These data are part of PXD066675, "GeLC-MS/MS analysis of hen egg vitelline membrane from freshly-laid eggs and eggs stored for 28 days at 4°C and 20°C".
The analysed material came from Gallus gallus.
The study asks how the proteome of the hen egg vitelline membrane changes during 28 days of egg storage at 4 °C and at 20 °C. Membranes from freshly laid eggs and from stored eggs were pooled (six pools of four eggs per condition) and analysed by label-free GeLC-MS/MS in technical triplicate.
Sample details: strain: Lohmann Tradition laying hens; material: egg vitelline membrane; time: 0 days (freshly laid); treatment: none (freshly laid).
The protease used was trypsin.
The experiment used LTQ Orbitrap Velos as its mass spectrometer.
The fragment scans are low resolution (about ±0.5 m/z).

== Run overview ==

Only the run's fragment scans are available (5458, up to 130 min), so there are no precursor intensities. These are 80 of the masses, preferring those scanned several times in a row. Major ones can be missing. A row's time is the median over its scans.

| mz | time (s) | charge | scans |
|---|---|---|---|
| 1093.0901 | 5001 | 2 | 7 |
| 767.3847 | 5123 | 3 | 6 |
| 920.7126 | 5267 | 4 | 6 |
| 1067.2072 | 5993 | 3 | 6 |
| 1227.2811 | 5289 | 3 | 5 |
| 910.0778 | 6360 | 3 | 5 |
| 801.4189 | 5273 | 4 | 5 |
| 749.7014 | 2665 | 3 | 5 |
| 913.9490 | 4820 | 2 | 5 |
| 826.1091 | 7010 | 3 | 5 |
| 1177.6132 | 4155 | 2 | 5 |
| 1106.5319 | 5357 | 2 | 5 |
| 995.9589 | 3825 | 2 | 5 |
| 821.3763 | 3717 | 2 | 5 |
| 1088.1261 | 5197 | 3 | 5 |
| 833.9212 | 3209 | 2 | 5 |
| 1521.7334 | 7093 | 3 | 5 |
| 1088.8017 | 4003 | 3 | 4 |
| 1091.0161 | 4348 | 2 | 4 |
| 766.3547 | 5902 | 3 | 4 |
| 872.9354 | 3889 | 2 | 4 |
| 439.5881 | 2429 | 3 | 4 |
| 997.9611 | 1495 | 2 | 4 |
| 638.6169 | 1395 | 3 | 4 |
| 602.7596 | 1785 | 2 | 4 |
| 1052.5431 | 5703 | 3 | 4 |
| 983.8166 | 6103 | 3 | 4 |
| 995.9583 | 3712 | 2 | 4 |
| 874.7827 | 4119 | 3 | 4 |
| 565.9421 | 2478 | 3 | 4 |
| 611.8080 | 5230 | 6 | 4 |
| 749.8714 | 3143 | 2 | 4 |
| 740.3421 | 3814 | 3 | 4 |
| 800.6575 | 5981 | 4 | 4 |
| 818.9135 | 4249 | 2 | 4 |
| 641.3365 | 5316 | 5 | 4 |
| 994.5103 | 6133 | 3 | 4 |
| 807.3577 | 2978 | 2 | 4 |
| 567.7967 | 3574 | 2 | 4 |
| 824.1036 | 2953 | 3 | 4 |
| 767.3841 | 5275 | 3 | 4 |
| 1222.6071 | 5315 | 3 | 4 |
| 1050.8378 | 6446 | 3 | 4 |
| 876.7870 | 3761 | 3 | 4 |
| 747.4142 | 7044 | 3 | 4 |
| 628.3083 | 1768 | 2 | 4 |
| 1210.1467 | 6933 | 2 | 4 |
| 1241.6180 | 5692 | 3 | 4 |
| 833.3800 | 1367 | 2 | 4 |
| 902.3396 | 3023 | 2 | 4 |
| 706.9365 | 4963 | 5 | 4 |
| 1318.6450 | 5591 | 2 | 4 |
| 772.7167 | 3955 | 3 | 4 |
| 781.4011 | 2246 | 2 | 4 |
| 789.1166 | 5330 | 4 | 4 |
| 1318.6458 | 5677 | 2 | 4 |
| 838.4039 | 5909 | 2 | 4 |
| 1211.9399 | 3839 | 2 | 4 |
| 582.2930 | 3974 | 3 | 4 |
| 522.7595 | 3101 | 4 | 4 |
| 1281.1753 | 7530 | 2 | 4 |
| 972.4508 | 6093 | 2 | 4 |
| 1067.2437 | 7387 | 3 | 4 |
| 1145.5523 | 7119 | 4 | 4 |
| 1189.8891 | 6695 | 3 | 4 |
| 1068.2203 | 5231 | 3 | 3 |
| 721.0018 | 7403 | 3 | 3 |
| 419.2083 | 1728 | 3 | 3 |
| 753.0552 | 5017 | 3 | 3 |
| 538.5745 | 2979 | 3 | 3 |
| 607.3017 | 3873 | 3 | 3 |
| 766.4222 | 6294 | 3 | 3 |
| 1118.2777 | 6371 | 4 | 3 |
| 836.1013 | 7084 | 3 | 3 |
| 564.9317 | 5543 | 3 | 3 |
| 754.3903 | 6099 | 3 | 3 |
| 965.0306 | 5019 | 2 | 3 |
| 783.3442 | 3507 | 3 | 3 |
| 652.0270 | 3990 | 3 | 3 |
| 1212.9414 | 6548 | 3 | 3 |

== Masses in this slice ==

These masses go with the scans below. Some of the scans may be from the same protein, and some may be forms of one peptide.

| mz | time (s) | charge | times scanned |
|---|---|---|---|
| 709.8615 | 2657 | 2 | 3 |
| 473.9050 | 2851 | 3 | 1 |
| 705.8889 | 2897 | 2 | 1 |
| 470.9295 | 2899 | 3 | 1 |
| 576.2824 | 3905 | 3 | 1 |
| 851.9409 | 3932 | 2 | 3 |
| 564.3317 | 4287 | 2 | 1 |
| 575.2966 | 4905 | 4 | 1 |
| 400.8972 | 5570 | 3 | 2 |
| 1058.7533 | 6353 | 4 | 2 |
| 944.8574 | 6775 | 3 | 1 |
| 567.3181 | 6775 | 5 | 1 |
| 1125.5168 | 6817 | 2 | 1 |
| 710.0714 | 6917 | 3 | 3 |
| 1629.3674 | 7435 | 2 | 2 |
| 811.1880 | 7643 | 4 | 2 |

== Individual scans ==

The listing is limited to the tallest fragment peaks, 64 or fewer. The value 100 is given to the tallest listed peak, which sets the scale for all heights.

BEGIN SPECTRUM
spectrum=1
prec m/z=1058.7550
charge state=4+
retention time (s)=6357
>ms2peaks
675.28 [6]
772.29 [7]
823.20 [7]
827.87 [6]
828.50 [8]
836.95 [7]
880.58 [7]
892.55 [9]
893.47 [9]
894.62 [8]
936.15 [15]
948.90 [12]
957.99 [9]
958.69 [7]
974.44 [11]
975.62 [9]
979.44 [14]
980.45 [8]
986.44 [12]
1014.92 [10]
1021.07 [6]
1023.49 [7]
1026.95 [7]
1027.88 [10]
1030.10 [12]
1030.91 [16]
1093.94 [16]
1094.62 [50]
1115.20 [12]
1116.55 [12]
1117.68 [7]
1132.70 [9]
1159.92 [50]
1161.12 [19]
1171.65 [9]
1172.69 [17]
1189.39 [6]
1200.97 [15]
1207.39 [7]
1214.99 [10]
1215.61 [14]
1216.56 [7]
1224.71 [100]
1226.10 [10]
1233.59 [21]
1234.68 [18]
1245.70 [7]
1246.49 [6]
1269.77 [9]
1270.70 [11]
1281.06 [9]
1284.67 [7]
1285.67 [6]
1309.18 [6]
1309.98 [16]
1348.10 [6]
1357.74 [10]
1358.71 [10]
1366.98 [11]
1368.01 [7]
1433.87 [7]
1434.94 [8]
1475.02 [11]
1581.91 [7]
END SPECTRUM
Best candidate: ISQAVHGAFMELSEDGIEMAGSTGVIEDIKHSPESEQFR (confidence 90%)
Protein: Ovalbumin-related protein X (SERPINB14C) (OVALX, A0A8V0YAS0)
Marked peaks:
892.55	y7
979.44	y8
1116.55	y9
1357.74	y11
936.15	y16^2+
1030.10	y18^2+
1093.94	y20^2+
1159.92	y21^2+
1281.06	y23^2+
1309.18	y24^2+
1366.98	y25^2+
1475.02	y27^2+
1171.65	b11
1284.67	b12
836.95	b16^2+
957.99	b18^2+
1023.49	b19^2+
1172.69	b23-18^2+
893.47	b9-18 or b17^2+
980.45	y8 isotope
1117.68	y9 isotope
1285.67	b12 isotope
1358.71	y11 isotope

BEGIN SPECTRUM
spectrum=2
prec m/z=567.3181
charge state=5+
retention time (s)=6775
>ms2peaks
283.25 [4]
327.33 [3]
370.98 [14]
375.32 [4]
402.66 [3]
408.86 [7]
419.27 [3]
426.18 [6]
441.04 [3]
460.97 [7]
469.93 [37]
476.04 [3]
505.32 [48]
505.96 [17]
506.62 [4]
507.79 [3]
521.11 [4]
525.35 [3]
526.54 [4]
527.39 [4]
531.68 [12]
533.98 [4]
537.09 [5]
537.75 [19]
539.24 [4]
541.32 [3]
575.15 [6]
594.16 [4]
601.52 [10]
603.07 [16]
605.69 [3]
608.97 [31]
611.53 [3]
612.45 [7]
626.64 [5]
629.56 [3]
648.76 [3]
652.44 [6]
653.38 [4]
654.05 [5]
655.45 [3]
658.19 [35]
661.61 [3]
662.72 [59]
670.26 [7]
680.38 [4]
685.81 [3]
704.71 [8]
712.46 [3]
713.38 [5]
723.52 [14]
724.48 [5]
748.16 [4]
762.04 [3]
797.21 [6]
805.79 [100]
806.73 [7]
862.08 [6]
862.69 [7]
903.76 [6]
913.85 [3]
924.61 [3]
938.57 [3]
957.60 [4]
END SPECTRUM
Best candidate: SVNIHLLFKELLSDITASKANYSLR (confidence 99%)
Protein: Ovalbumin-related protein X (SERPINB14C) (OVALX, A0A8V0YAS0)
Marked peaks:
375.32	y3
652.44	y5
723.52	y6
938.57	y8
505.32	y9^2+
713.38	y13^2+
924.61	b8
805.79	b14^2+
537.75	b14^3+
608.97	b16^3+
469.93	y8^2+ or b12^3+
531.68	b14-18^3+ or b14-17^3+
724.48	y6 isotope

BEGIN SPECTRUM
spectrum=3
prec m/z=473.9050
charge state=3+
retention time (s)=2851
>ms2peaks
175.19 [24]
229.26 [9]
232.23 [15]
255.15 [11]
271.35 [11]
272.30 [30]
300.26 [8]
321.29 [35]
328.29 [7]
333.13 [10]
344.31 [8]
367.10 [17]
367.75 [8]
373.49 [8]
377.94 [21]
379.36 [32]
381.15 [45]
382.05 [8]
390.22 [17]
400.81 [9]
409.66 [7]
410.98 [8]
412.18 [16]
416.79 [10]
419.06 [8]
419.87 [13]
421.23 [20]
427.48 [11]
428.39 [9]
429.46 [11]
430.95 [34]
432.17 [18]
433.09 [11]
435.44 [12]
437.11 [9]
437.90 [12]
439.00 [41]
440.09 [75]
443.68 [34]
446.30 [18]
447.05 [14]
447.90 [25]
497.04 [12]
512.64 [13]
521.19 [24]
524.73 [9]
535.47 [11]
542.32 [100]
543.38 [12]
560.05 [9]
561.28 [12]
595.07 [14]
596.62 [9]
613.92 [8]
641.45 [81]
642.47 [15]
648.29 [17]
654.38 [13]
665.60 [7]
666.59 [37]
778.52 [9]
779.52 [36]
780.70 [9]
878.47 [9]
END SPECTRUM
Best candidate: HNPTN(+0.98)TIVYFGR (confidence 50%); else HN(+0.98)PTNTIVYFGR (confidence 45%)
Same sequence; the site is what is uncertain.
Protein: Ovalbumin-related protein X (SERPINB14C) (OVALX, A0A8V0YAS0)
Marked peaks under the best match:
175.19	y1
232.23	y2
379.36	y3
542.32	y4
641.45	y5
377.94	y6^2+
779.52	b7
390.22	b7^2+
878.47	b8
440.09	b8^2+
595.07	b10^2+
430.95	b8-18^2+
321.29	a3
543.38	y4 isotope
642.47	y5 isotope
780.70	b7 isotope

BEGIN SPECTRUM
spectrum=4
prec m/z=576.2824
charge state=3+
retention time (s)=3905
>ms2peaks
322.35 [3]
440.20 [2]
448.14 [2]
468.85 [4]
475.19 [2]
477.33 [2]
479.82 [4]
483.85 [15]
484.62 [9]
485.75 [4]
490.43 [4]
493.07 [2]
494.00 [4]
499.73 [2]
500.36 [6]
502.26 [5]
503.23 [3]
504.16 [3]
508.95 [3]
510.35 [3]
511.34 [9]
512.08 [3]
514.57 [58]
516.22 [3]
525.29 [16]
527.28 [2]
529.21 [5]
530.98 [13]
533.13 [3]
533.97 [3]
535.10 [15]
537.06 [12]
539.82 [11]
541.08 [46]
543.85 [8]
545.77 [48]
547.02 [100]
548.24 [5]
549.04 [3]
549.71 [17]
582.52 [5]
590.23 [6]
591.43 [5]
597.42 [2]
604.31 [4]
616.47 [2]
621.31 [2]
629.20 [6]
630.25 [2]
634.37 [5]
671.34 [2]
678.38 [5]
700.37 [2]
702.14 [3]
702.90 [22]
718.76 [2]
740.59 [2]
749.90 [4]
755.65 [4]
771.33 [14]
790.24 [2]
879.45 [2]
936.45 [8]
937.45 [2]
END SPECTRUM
Best candidate: unassigned

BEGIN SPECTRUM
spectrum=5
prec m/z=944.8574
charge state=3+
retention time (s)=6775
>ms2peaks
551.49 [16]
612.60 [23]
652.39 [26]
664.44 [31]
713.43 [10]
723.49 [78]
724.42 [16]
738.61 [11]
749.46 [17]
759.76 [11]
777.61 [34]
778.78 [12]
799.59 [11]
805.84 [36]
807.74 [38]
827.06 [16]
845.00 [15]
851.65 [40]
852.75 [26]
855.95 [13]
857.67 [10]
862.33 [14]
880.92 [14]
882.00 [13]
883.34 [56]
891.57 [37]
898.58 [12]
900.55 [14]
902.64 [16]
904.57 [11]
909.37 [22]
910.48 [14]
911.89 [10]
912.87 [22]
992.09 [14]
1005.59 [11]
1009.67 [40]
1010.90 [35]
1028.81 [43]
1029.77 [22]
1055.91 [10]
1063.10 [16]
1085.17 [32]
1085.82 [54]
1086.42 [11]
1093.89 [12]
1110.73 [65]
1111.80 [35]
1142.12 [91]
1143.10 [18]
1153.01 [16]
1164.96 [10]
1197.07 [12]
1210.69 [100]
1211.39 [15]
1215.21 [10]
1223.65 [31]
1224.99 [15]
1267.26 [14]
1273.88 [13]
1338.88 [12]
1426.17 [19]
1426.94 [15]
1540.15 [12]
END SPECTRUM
The same neutral mass as scan 2, at another charge and at about the same time. Recurring here: that scan's b14^2+, y5, y6 and y13^2+.
Best candidate: SVNIHLLFKELLSDITASKANYSLR (confidence 90%)
Protein: Ovalbumin-related protein X (SERPINB14C) (OVALX, A0A8V0YAS0)
Marked peaks:
652.39	y5
723.49	y6
851.65	y7
1009.67	y9
1110.73	y10
1223.65	y11
612.60	y11^2+
1338.88	y12
713.43	y13^2+
1028.81	y18^2+
1085.17	y19^2+
1142.12	y20^2+
551.49	b5
664.44	b6
777.61	b7
805.84	b14^2+
862.33	b15^2+
912.87	b16^2+
1055.91	b19^2+
724.42	y6 isotope
778.78	b7 isotope
852.75	y7 isotope
1111.80	y10 isotope

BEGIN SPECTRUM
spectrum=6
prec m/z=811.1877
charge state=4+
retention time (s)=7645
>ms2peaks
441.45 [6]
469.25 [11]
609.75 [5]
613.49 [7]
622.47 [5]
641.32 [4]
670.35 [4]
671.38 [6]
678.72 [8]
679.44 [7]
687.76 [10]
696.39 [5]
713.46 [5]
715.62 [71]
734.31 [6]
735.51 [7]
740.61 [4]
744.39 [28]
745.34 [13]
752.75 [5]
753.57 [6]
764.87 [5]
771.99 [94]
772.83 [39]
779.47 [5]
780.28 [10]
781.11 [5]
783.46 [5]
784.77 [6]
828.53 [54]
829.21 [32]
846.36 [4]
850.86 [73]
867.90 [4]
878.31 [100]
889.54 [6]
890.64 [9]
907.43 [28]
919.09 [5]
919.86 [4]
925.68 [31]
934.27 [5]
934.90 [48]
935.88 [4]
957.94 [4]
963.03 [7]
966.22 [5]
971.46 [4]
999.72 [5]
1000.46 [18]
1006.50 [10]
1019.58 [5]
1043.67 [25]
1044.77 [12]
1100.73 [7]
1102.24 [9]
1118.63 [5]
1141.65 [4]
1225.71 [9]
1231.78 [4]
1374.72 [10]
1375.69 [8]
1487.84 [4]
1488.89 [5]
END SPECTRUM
Best candidate: ILELPFASGDLSMLVLLPDEVSDLERIEK (confidence 90%)
Protein: Ovalbumin-related protein X (SERPINB14C) (OVALX, A0A8V0YAS0)
Marked peaks:
715.62	y12^2+
771.99	y13^2+
828.53	y14^2+
878.31	y15^2+
934.90	y16^2+
469.25	b4
713.46	b6
1374.72	b13
1487.84	b14
744.39	b14^2+
850.86	b16^2+
907.43	b17^2+
971.46	y8-18
1225.71	b12-18
735.51	b14-18^2+
1043.67	y18^2+ or b10
1375.69	b13 isotope
1488.89	b14 isotope

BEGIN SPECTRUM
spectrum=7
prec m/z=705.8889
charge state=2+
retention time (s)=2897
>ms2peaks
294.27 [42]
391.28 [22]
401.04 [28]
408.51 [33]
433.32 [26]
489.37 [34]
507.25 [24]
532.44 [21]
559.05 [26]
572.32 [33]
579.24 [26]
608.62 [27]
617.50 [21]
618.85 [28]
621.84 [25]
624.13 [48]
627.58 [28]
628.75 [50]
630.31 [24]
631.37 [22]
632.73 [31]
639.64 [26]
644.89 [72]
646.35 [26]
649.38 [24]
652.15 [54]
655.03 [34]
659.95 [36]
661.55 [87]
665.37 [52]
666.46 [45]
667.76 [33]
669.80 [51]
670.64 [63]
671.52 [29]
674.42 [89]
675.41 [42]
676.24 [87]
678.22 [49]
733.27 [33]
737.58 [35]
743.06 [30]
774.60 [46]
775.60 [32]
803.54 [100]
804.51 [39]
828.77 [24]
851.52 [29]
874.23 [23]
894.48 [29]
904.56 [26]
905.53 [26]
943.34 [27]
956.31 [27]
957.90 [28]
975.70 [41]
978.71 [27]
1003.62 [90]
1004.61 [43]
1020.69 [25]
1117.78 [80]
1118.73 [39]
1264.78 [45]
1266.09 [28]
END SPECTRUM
Best candidate: LYRAGLETVNFK (confidence 99%)
Protein: Ovalbumin-related protein X (SERPINB14C) (OVALX, A0A8V0YAS0)
Marked peaks:
294.27	y2
507.25	y4
608.62	y5
737.58	y6
978.71	y9
649.38	y11^2+
433.32	b3
674.42	b6
803.54	b7
904.56	b8
1003.62	b9
1117.78	b10
1264.78	b11
391.28	y3-17
489.37	y4-18
675.41	b6 isotope
804.51	b7 isotope
1004.61	b9 isotope
1118.73	b10 isotope

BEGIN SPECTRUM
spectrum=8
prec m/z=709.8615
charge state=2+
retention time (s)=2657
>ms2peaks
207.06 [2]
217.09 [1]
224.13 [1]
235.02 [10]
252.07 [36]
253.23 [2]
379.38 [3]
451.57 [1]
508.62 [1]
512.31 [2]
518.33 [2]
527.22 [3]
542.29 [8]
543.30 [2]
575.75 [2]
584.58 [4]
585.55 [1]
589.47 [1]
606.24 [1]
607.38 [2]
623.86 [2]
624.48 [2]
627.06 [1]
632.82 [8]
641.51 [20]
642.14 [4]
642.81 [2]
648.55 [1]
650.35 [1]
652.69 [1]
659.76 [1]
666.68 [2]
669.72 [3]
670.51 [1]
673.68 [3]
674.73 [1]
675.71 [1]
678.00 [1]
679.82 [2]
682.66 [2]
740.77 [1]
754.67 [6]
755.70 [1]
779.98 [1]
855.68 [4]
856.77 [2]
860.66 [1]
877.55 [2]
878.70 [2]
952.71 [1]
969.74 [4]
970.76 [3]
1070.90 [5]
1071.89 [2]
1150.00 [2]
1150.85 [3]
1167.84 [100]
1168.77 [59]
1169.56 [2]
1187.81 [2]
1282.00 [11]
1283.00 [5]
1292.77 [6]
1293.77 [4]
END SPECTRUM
Best candidate: HNPTNTIVYFGR (confidence 99%)
Protein: Ovalbumin-related protein X (SERPINB14C) (OVALX, A0A8V0YAS0)
Marked peaks:
379.38	y3
542.29	y4
641.51	y5
754.67	y6
855.68	y7
969.74	y8
1070.90	y9
1167.84	y10
584.58	y10^2+
1282.00	y11
1187.81	b10
624.48	y5-17
1150.85	y10-17
632.82	y11-18^2+
543.30	y4 isotope
755.70	y6 isotope
856.77	y7 isotope
970.76	y8 isotope
1071.89	y9 isotope
1168.77	y10 isotope
1283.00	y11 isotope

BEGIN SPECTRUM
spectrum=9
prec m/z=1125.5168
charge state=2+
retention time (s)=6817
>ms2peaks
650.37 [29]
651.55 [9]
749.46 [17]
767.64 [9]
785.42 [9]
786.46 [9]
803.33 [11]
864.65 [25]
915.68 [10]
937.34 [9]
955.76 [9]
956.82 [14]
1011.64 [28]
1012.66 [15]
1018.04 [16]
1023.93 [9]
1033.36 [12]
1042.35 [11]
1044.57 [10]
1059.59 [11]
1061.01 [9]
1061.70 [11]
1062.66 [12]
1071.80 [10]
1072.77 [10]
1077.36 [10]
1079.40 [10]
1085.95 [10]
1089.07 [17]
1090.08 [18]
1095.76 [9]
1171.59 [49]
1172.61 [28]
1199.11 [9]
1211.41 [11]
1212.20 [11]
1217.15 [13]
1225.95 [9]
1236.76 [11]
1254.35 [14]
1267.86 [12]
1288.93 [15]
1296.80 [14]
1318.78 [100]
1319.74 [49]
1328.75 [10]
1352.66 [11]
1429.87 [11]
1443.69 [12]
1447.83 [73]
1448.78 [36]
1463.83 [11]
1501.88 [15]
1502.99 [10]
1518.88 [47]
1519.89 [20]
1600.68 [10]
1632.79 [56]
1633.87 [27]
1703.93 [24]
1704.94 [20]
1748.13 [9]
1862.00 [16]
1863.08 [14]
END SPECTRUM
Best candidate: MGSISAANAEFC(+57.02)FDVFNELK (confidence 99%)
Protein: Ovalbumin-related protein X (SERPINB14C) (OVALX, A0A8V0YAS0)
Marked peaks:
650.37	y5
749.46	y6
864.65	y7
1011.64	y8
1171.59	y9
1318.78	y10
1447.83	y11
1518.88	y12
1632.79	y13
1703.93	y14
803.33	b9
1600.68	b15
1429.87	y11-18
785.42	b9-18
786.46	b9-17
1061.70	b11-18
1062.66	b11-17
1501.88	b14 or y12-17
1862.00	y16 or b17
651.55	y5 isotope
1012.66	y8 isotope
1172.61	y9 isotope
1319.74	y10 isotope
1448.78	y11 isotope
1519.89	y12 isotope
1633.87	y13 isotope
1704.94	y14 isotope

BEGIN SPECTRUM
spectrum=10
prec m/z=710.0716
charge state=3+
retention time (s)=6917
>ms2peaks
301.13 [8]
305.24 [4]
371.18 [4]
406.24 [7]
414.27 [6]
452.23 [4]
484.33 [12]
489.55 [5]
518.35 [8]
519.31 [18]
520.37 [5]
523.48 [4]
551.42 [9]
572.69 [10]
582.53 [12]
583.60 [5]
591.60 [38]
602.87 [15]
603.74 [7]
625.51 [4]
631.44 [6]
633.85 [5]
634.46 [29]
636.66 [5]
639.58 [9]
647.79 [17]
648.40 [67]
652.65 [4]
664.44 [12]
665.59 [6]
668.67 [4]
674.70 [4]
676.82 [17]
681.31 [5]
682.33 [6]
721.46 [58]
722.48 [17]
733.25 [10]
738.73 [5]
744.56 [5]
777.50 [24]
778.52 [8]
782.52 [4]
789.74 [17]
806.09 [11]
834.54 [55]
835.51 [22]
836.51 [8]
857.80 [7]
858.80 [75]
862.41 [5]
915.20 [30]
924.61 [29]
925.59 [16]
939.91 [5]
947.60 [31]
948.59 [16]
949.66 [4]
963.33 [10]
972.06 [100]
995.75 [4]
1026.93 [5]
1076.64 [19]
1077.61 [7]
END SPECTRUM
Compared with scan 5, this peptide measures about 704.36 Da lighter. Shared peaks include scan 5's b5, b6 and b7. Moved by the same mass, divided by the ion's charge: scan 5's y9 to 305.24 (y3 here), y10 to 406.24 (y4 here), y11 to 519.31 (y5 here), y12 to 634.46 (y6 here), y18^2+ to 676.82 (y12^2+ here).
Best candidate: SVNIHLLFKELLSDITASK (confidence 99%)
Protein: Ovalbumin-related protein X (SERPINB14C) (OVALX, A0A8V0YAS0)
Marked peaks:
305.24	y3
406.24	y4
519.31	y5
634.46	y6
721.46	y7
834.54	y8
947.60	y9
1076.64	y10
602.87	y11^2+
676.82	y12^2+
733.25	y13^2+
789.74	y14^2+
572.69	y15^3+
301.13	b3
414.27	b4
551.42	b5
664.44	b6
777.50	b7
924.61	b8
591.60	b10^2+
582.53	b10-18^2+
520.37	y5 isotope
665.59	b6 isotope
722.48	y7 isotope
778.52	b7 isotope
835.51	y8 isotope
925.59	b8 isotope
948.59	y9 isotope
1077.61	y10 isotope

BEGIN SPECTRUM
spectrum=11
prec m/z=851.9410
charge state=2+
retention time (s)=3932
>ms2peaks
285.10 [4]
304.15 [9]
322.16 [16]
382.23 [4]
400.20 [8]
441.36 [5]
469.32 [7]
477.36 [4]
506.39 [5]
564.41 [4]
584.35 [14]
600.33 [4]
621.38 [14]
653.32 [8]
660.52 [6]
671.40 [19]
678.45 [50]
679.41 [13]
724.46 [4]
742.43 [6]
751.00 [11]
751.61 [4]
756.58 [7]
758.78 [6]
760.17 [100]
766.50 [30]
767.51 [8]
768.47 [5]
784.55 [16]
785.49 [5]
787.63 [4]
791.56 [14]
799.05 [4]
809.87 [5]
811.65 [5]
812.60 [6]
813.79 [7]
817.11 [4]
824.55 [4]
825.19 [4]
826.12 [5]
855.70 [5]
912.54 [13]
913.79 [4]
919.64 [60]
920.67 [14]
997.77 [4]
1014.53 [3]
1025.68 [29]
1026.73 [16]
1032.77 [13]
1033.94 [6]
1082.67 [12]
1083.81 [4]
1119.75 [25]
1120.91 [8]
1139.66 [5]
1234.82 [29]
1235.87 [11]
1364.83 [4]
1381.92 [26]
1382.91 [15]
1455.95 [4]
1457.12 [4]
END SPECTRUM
Best candidate: ALHFDSIAGLGGSTQTK (confidence 99%)
Protein: Ovalbumin-related protein X (SERPINB14C) (OVALX, A0A8V0YAS0)
Marked peaks:
477.36	y4
564.41	y5
621.38	y6
678.45	y7
791.56	y8
919.64	y10
1032.77	y11
1119.75	y12
1234.82	y13
1381.92	y14
760.17	y15^2+
322.16	b3
469.32	b4
584.35	b5
671.40	b6
784.55	b7
855.70	b8
912.54	b9
1025.68	b10
1082.67	b11
1139.66	b12
1455.95	b15
660.52	y7-18
1364.83	y14-17
751.00	y15-18^2+
653.32	b6-18
766.50	b7-18
441.36	a4
756.58	a7
997.77	a10
679.41	y7 isotope
767.51	b7-18 isotope
785.49	b7 isotope
920.67	y10 isotope
1026.73	b10 isotope
1033.94	y11 isotope
1083.81	b11 isotope
1120.91	y12 isotope
1235.87	y13 isotope
1382.91	y14 isotope
1457.12	b15 isotope

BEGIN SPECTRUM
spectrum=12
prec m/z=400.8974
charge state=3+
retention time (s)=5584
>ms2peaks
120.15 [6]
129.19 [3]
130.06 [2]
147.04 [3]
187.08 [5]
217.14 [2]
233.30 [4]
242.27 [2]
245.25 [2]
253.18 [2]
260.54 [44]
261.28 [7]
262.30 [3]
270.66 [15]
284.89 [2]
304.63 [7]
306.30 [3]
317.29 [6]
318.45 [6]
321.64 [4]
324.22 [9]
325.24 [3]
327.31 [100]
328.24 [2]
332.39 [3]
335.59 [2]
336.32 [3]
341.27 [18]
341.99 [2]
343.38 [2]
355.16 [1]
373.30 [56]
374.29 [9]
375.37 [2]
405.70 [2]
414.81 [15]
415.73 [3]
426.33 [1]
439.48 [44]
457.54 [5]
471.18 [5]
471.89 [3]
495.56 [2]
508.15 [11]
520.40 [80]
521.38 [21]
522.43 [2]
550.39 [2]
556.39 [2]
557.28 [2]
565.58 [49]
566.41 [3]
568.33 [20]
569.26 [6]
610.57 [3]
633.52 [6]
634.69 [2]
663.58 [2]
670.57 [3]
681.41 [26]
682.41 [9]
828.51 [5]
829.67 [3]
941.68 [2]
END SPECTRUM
Best candidate: ADHPFLFLIK (confidence 99%)
Protein: Ovalbumin-related protein X (SERPINB14C) (OVALX, A0A8V0YAS0)
Marked peaks:
373.30	y3
520.40	y4
633.52	y5
317.29	y5^2+
439.48	y7^2+
508.15	y8^2+
565.58	y9^2+
187.08	b2
324.22	b3
568.33	b5
284.89	b5^2+
681.41	b6
341.27	b6^2+
828.51	b7
414.81	b7^2+
941.68	b8
129.19	y1-18
556.39	y9-18^2+
120.15	immonium F
374.29	y3 isotope
521.38	y4 isotope
569.26	b5 isotope
634.69	y5 isotope
682.41	b6 isotope
829.67	b7 isotope

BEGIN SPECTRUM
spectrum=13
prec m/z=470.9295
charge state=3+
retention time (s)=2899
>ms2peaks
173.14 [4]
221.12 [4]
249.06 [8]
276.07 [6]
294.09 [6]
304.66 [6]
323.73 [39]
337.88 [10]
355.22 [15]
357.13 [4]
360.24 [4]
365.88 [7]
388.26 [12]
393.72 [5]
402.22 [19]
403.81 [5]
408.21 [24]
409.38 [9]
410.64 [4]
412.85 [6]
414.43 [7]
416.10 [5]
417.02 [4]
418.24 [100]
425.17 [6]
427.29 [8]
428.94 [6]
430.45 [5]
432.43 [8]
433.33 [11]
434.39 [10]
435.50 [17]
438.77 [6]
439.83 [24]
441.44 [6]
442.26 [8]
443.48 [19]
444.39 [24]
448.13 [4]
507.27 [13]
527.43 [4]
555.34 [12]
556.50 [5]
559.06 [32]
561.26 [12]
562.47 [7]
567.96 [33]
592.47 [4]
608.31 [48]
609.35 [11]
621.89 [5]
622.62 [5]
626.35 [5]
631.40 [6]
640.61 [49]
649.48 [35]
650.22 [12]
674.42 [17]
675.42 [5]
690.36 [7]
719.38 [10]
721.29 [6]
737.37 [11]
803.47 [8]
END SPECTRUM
The same neutral mass as scan 7, in a different charge state and at about the same time. Shared peaks include scan 7's b3, b6, b7, y2, y4, y5, y6 and y11^2+.
Best candidate: LYRAGLETVNFK (confidence 99%)
Protein: Ovalbumin-related protein X (SERPINB14C) (OVALX, A0A8V0YAS0)
Marked peaks:
294.09	y2
408.21	y3
507.27	y4
608.31	y5
737.37	y6
567.96	y10^2+
649.48	y11^2+
433.33	b3
561.26	b5
674.42	b6
337.88	b6^2+
803.47	b7
402.22	b7^2+
719.38	y6-18
249.06	a2
559.06	b10^2+ or y10-18^2+
609.35	y5 isotope
675.42	b6 isotope

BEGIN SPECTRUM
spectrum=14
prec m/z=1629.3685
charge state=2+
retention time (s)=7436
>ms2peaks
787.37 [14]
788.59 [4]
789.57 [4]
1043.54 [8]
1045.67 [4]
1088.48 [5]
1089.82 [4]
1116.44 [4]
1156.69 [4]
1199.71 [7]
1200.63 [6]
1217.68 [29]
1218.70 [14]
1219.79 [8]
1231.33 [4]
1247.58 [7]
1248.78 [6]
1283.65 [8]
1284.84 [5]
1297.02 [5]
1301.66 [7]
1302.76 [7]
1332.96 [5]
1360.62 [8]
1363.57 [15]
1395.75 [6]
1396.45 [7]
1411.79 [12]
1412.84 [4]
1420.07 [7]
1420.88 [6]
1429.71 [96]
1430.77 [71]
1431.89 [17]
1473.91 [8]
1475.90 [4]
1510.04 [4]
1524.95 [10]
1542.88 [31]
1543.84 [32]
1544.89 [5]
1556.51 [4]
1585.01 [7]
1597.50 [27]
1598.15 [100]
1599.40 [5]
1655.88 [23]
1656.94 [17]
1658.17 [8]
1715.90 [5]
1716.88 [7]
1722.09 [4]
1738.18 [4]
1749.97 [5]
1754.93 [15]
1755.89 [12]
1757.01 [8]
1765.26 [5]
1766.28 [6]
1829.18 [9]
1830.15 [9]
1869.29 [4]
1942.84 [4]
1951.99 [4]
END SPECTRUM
Best candidate: ILELPFASGDLSM(+15.99)LVLLPDEVSDLERIEK (confidence 90%)
Protein: Ovalbumin-related protein X (SERPINB14C) (OVALX, A0A8V0YAS0)
Marked peaks:
787.37	y6
1088.48	y9
1217.68	y10
1429.71	y12
1542.88	y13
1655.88	y14
1754.93	y15
1043.54	b10
1156.69	b11
1715.90	b16
1829.18	b17
1199.71	y10-18
1411.79	y12-18
1218.70	y10 isotope
1412.84	y12-18 isotope
1430.77	y12 isotope
1543.84	y13 isotope
1656.94	y14 isotope
1716.88	b16 isotope
1755.89	y15 isotope
1830.15	b17 isotope

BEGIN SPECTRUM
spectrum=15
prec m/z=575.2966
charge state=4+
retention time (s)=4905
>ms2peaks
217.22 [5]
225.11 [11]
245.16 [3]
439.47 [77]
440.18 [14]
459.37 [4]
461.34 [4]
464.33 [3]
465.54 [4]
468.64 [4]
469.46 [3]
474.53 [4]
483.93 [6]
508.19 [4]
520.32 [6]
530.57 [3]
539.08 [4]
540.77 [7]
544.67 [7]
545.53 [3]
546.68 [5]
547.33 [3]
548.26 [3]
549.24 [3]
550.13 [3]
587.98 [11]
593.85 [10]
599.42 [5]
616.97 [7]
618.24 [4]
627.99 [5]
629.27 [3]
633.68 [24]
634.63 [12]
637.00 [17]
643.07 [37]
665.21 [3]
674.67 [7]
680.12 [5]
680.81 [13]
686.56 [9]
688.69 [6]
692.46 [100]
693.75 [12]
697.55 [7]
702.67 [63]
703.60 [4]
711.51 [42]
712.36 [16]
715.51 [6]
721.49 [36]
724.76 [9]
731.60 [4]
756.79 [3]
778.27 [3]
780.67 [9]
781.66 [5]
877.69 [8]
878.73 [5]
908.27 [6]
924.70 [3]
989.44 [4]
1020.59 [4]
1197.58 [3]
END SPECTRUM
Best candidate: HSPESEQFRADHPFLFLIK (confidence 99%)
Protein: Ovalbumin-related protein X (SERPINB14C) (OVALX, A0A8V0YAS0)
Marked peaks:
633.68	y5
780.67	y6
877.69	y7
439.47	y7^2+
692.46	y17^3+
721.49	y18^3+
225.11	b2
643.07	b11^2+
711.51	b12^2+
593.85	b15^3+
680.81	b17^3+
702.67	b12-18^2+
587.98	y14^3+ or b15-18^3+
634.63	y5 isotope
781.66	y6 isotope
878.73	y7 isotope

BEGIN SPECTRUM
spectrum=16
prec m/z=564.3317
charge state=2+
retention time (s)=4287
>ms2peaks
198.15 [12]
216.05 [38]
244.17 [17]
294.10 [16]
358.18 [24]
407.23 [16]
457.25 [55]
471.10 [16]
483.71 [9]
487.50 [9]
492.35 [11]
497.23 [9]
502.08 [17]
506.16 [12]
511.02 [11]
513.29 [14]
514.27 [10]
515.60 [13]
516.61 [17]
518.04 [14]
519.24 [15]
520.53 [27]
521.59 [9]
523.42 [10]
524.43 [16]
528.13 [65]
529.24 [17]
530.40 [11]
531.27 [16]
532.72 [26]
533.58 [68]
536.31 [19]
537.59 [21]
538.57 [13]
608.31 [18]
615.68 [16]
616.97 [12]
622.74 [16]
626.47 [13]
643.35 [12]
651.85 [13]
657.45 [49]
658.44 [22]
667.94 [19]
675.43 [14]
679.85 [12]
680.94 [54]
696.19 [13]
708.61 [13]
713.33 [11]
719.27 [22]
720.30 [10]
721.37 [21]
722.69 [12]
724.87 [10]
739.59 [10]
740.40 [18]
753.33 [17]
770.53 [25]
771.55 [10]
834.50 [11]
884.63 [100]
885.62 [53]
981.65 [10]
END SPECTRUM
Best candidate: (+57.02)-SVNIHLLFK (confidence 80%)
Protein: Ovalbumin-related protein X (SERPINB14C) (OVALX, A0A8V0YAS0), if the peptide is right
Marked peaks:
294.10	y2
407.23	y3
520.53	y4
657.45	y5
770.53	y6
884.63	y7
492.35	y8^2+
244.17	b2
358.18	b3
608.31	b5
721.37	b6
834.50	b7
981.65	b8
216.05	a2
521.59	y4 isotope
658.44	y5 isotope
771.55	y6 isotope
885.62	y7 isotope

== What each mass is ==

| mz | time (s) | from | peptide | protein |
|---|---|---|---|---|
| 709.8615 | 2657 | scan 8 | HNPTNTIVYFGR | OVALX |
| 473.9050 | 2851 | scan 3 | HNPTN(+0.98)TIVYFGR (site uncertain) | OVALX |
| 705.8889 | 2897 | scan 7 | LYRAGLETVNFK | OVALX |
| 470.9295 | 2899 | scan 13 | LYRAGLETVNFK | OVALX |
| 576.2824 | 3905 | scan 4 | not assigned | - |
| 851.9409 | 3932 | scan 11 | ALHFDSIAGLGGSTQTK | OVALX |
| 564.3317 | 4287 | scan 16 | (+57.02)-SVNIHLLFK (uncertain) | OVALX, if the peptide is right |
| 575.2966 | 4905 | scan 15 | HSPESEQFRADHPFLFLIK | OVALX |
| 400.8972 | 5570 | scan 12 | ADHPFLFLIK | OVALX |
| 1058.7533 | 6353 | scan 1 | ISQAVHGAFMELSEDGIEMAGSTGVIEDIKHSPESEQFR | OVALX |
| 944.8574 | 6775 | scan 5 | SVNIHLLFKELLSDITASKANYSLR | OVALX |
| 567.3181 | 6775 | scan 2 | SVNIHLLFKELLSDITASKANYSLR | OVALX |
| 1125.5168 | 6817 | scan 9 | MGSISAANAEFC(+57.02)FDVFNELK | OVALX |
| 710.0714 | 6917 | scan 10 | SVNIHLLFKELLSDITASK | OVALX |
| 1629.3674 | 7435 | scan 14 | ILELPFASGDLSM(+15.99)LVLLPDEVSDLERIEK | OVALX |
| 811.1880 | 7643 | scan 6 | ILELPFASGDLSMLVLLPDEVSDLERIEK | OVALX |

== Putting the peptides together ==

- Scans 1, 2, 3, 5, 6, 7, 8, 9, 10, 11, 12, 13, 14 and 15: 10 peptides of Ovalbumin-related protein X (SERPINB14C) (OVALX, A0A8V0YAS0). These scans cover residues 55-74, 111-127, 136-160, 184-195, 289-317 and 383-443 of its 447 residues. Scan 16 may belong here too.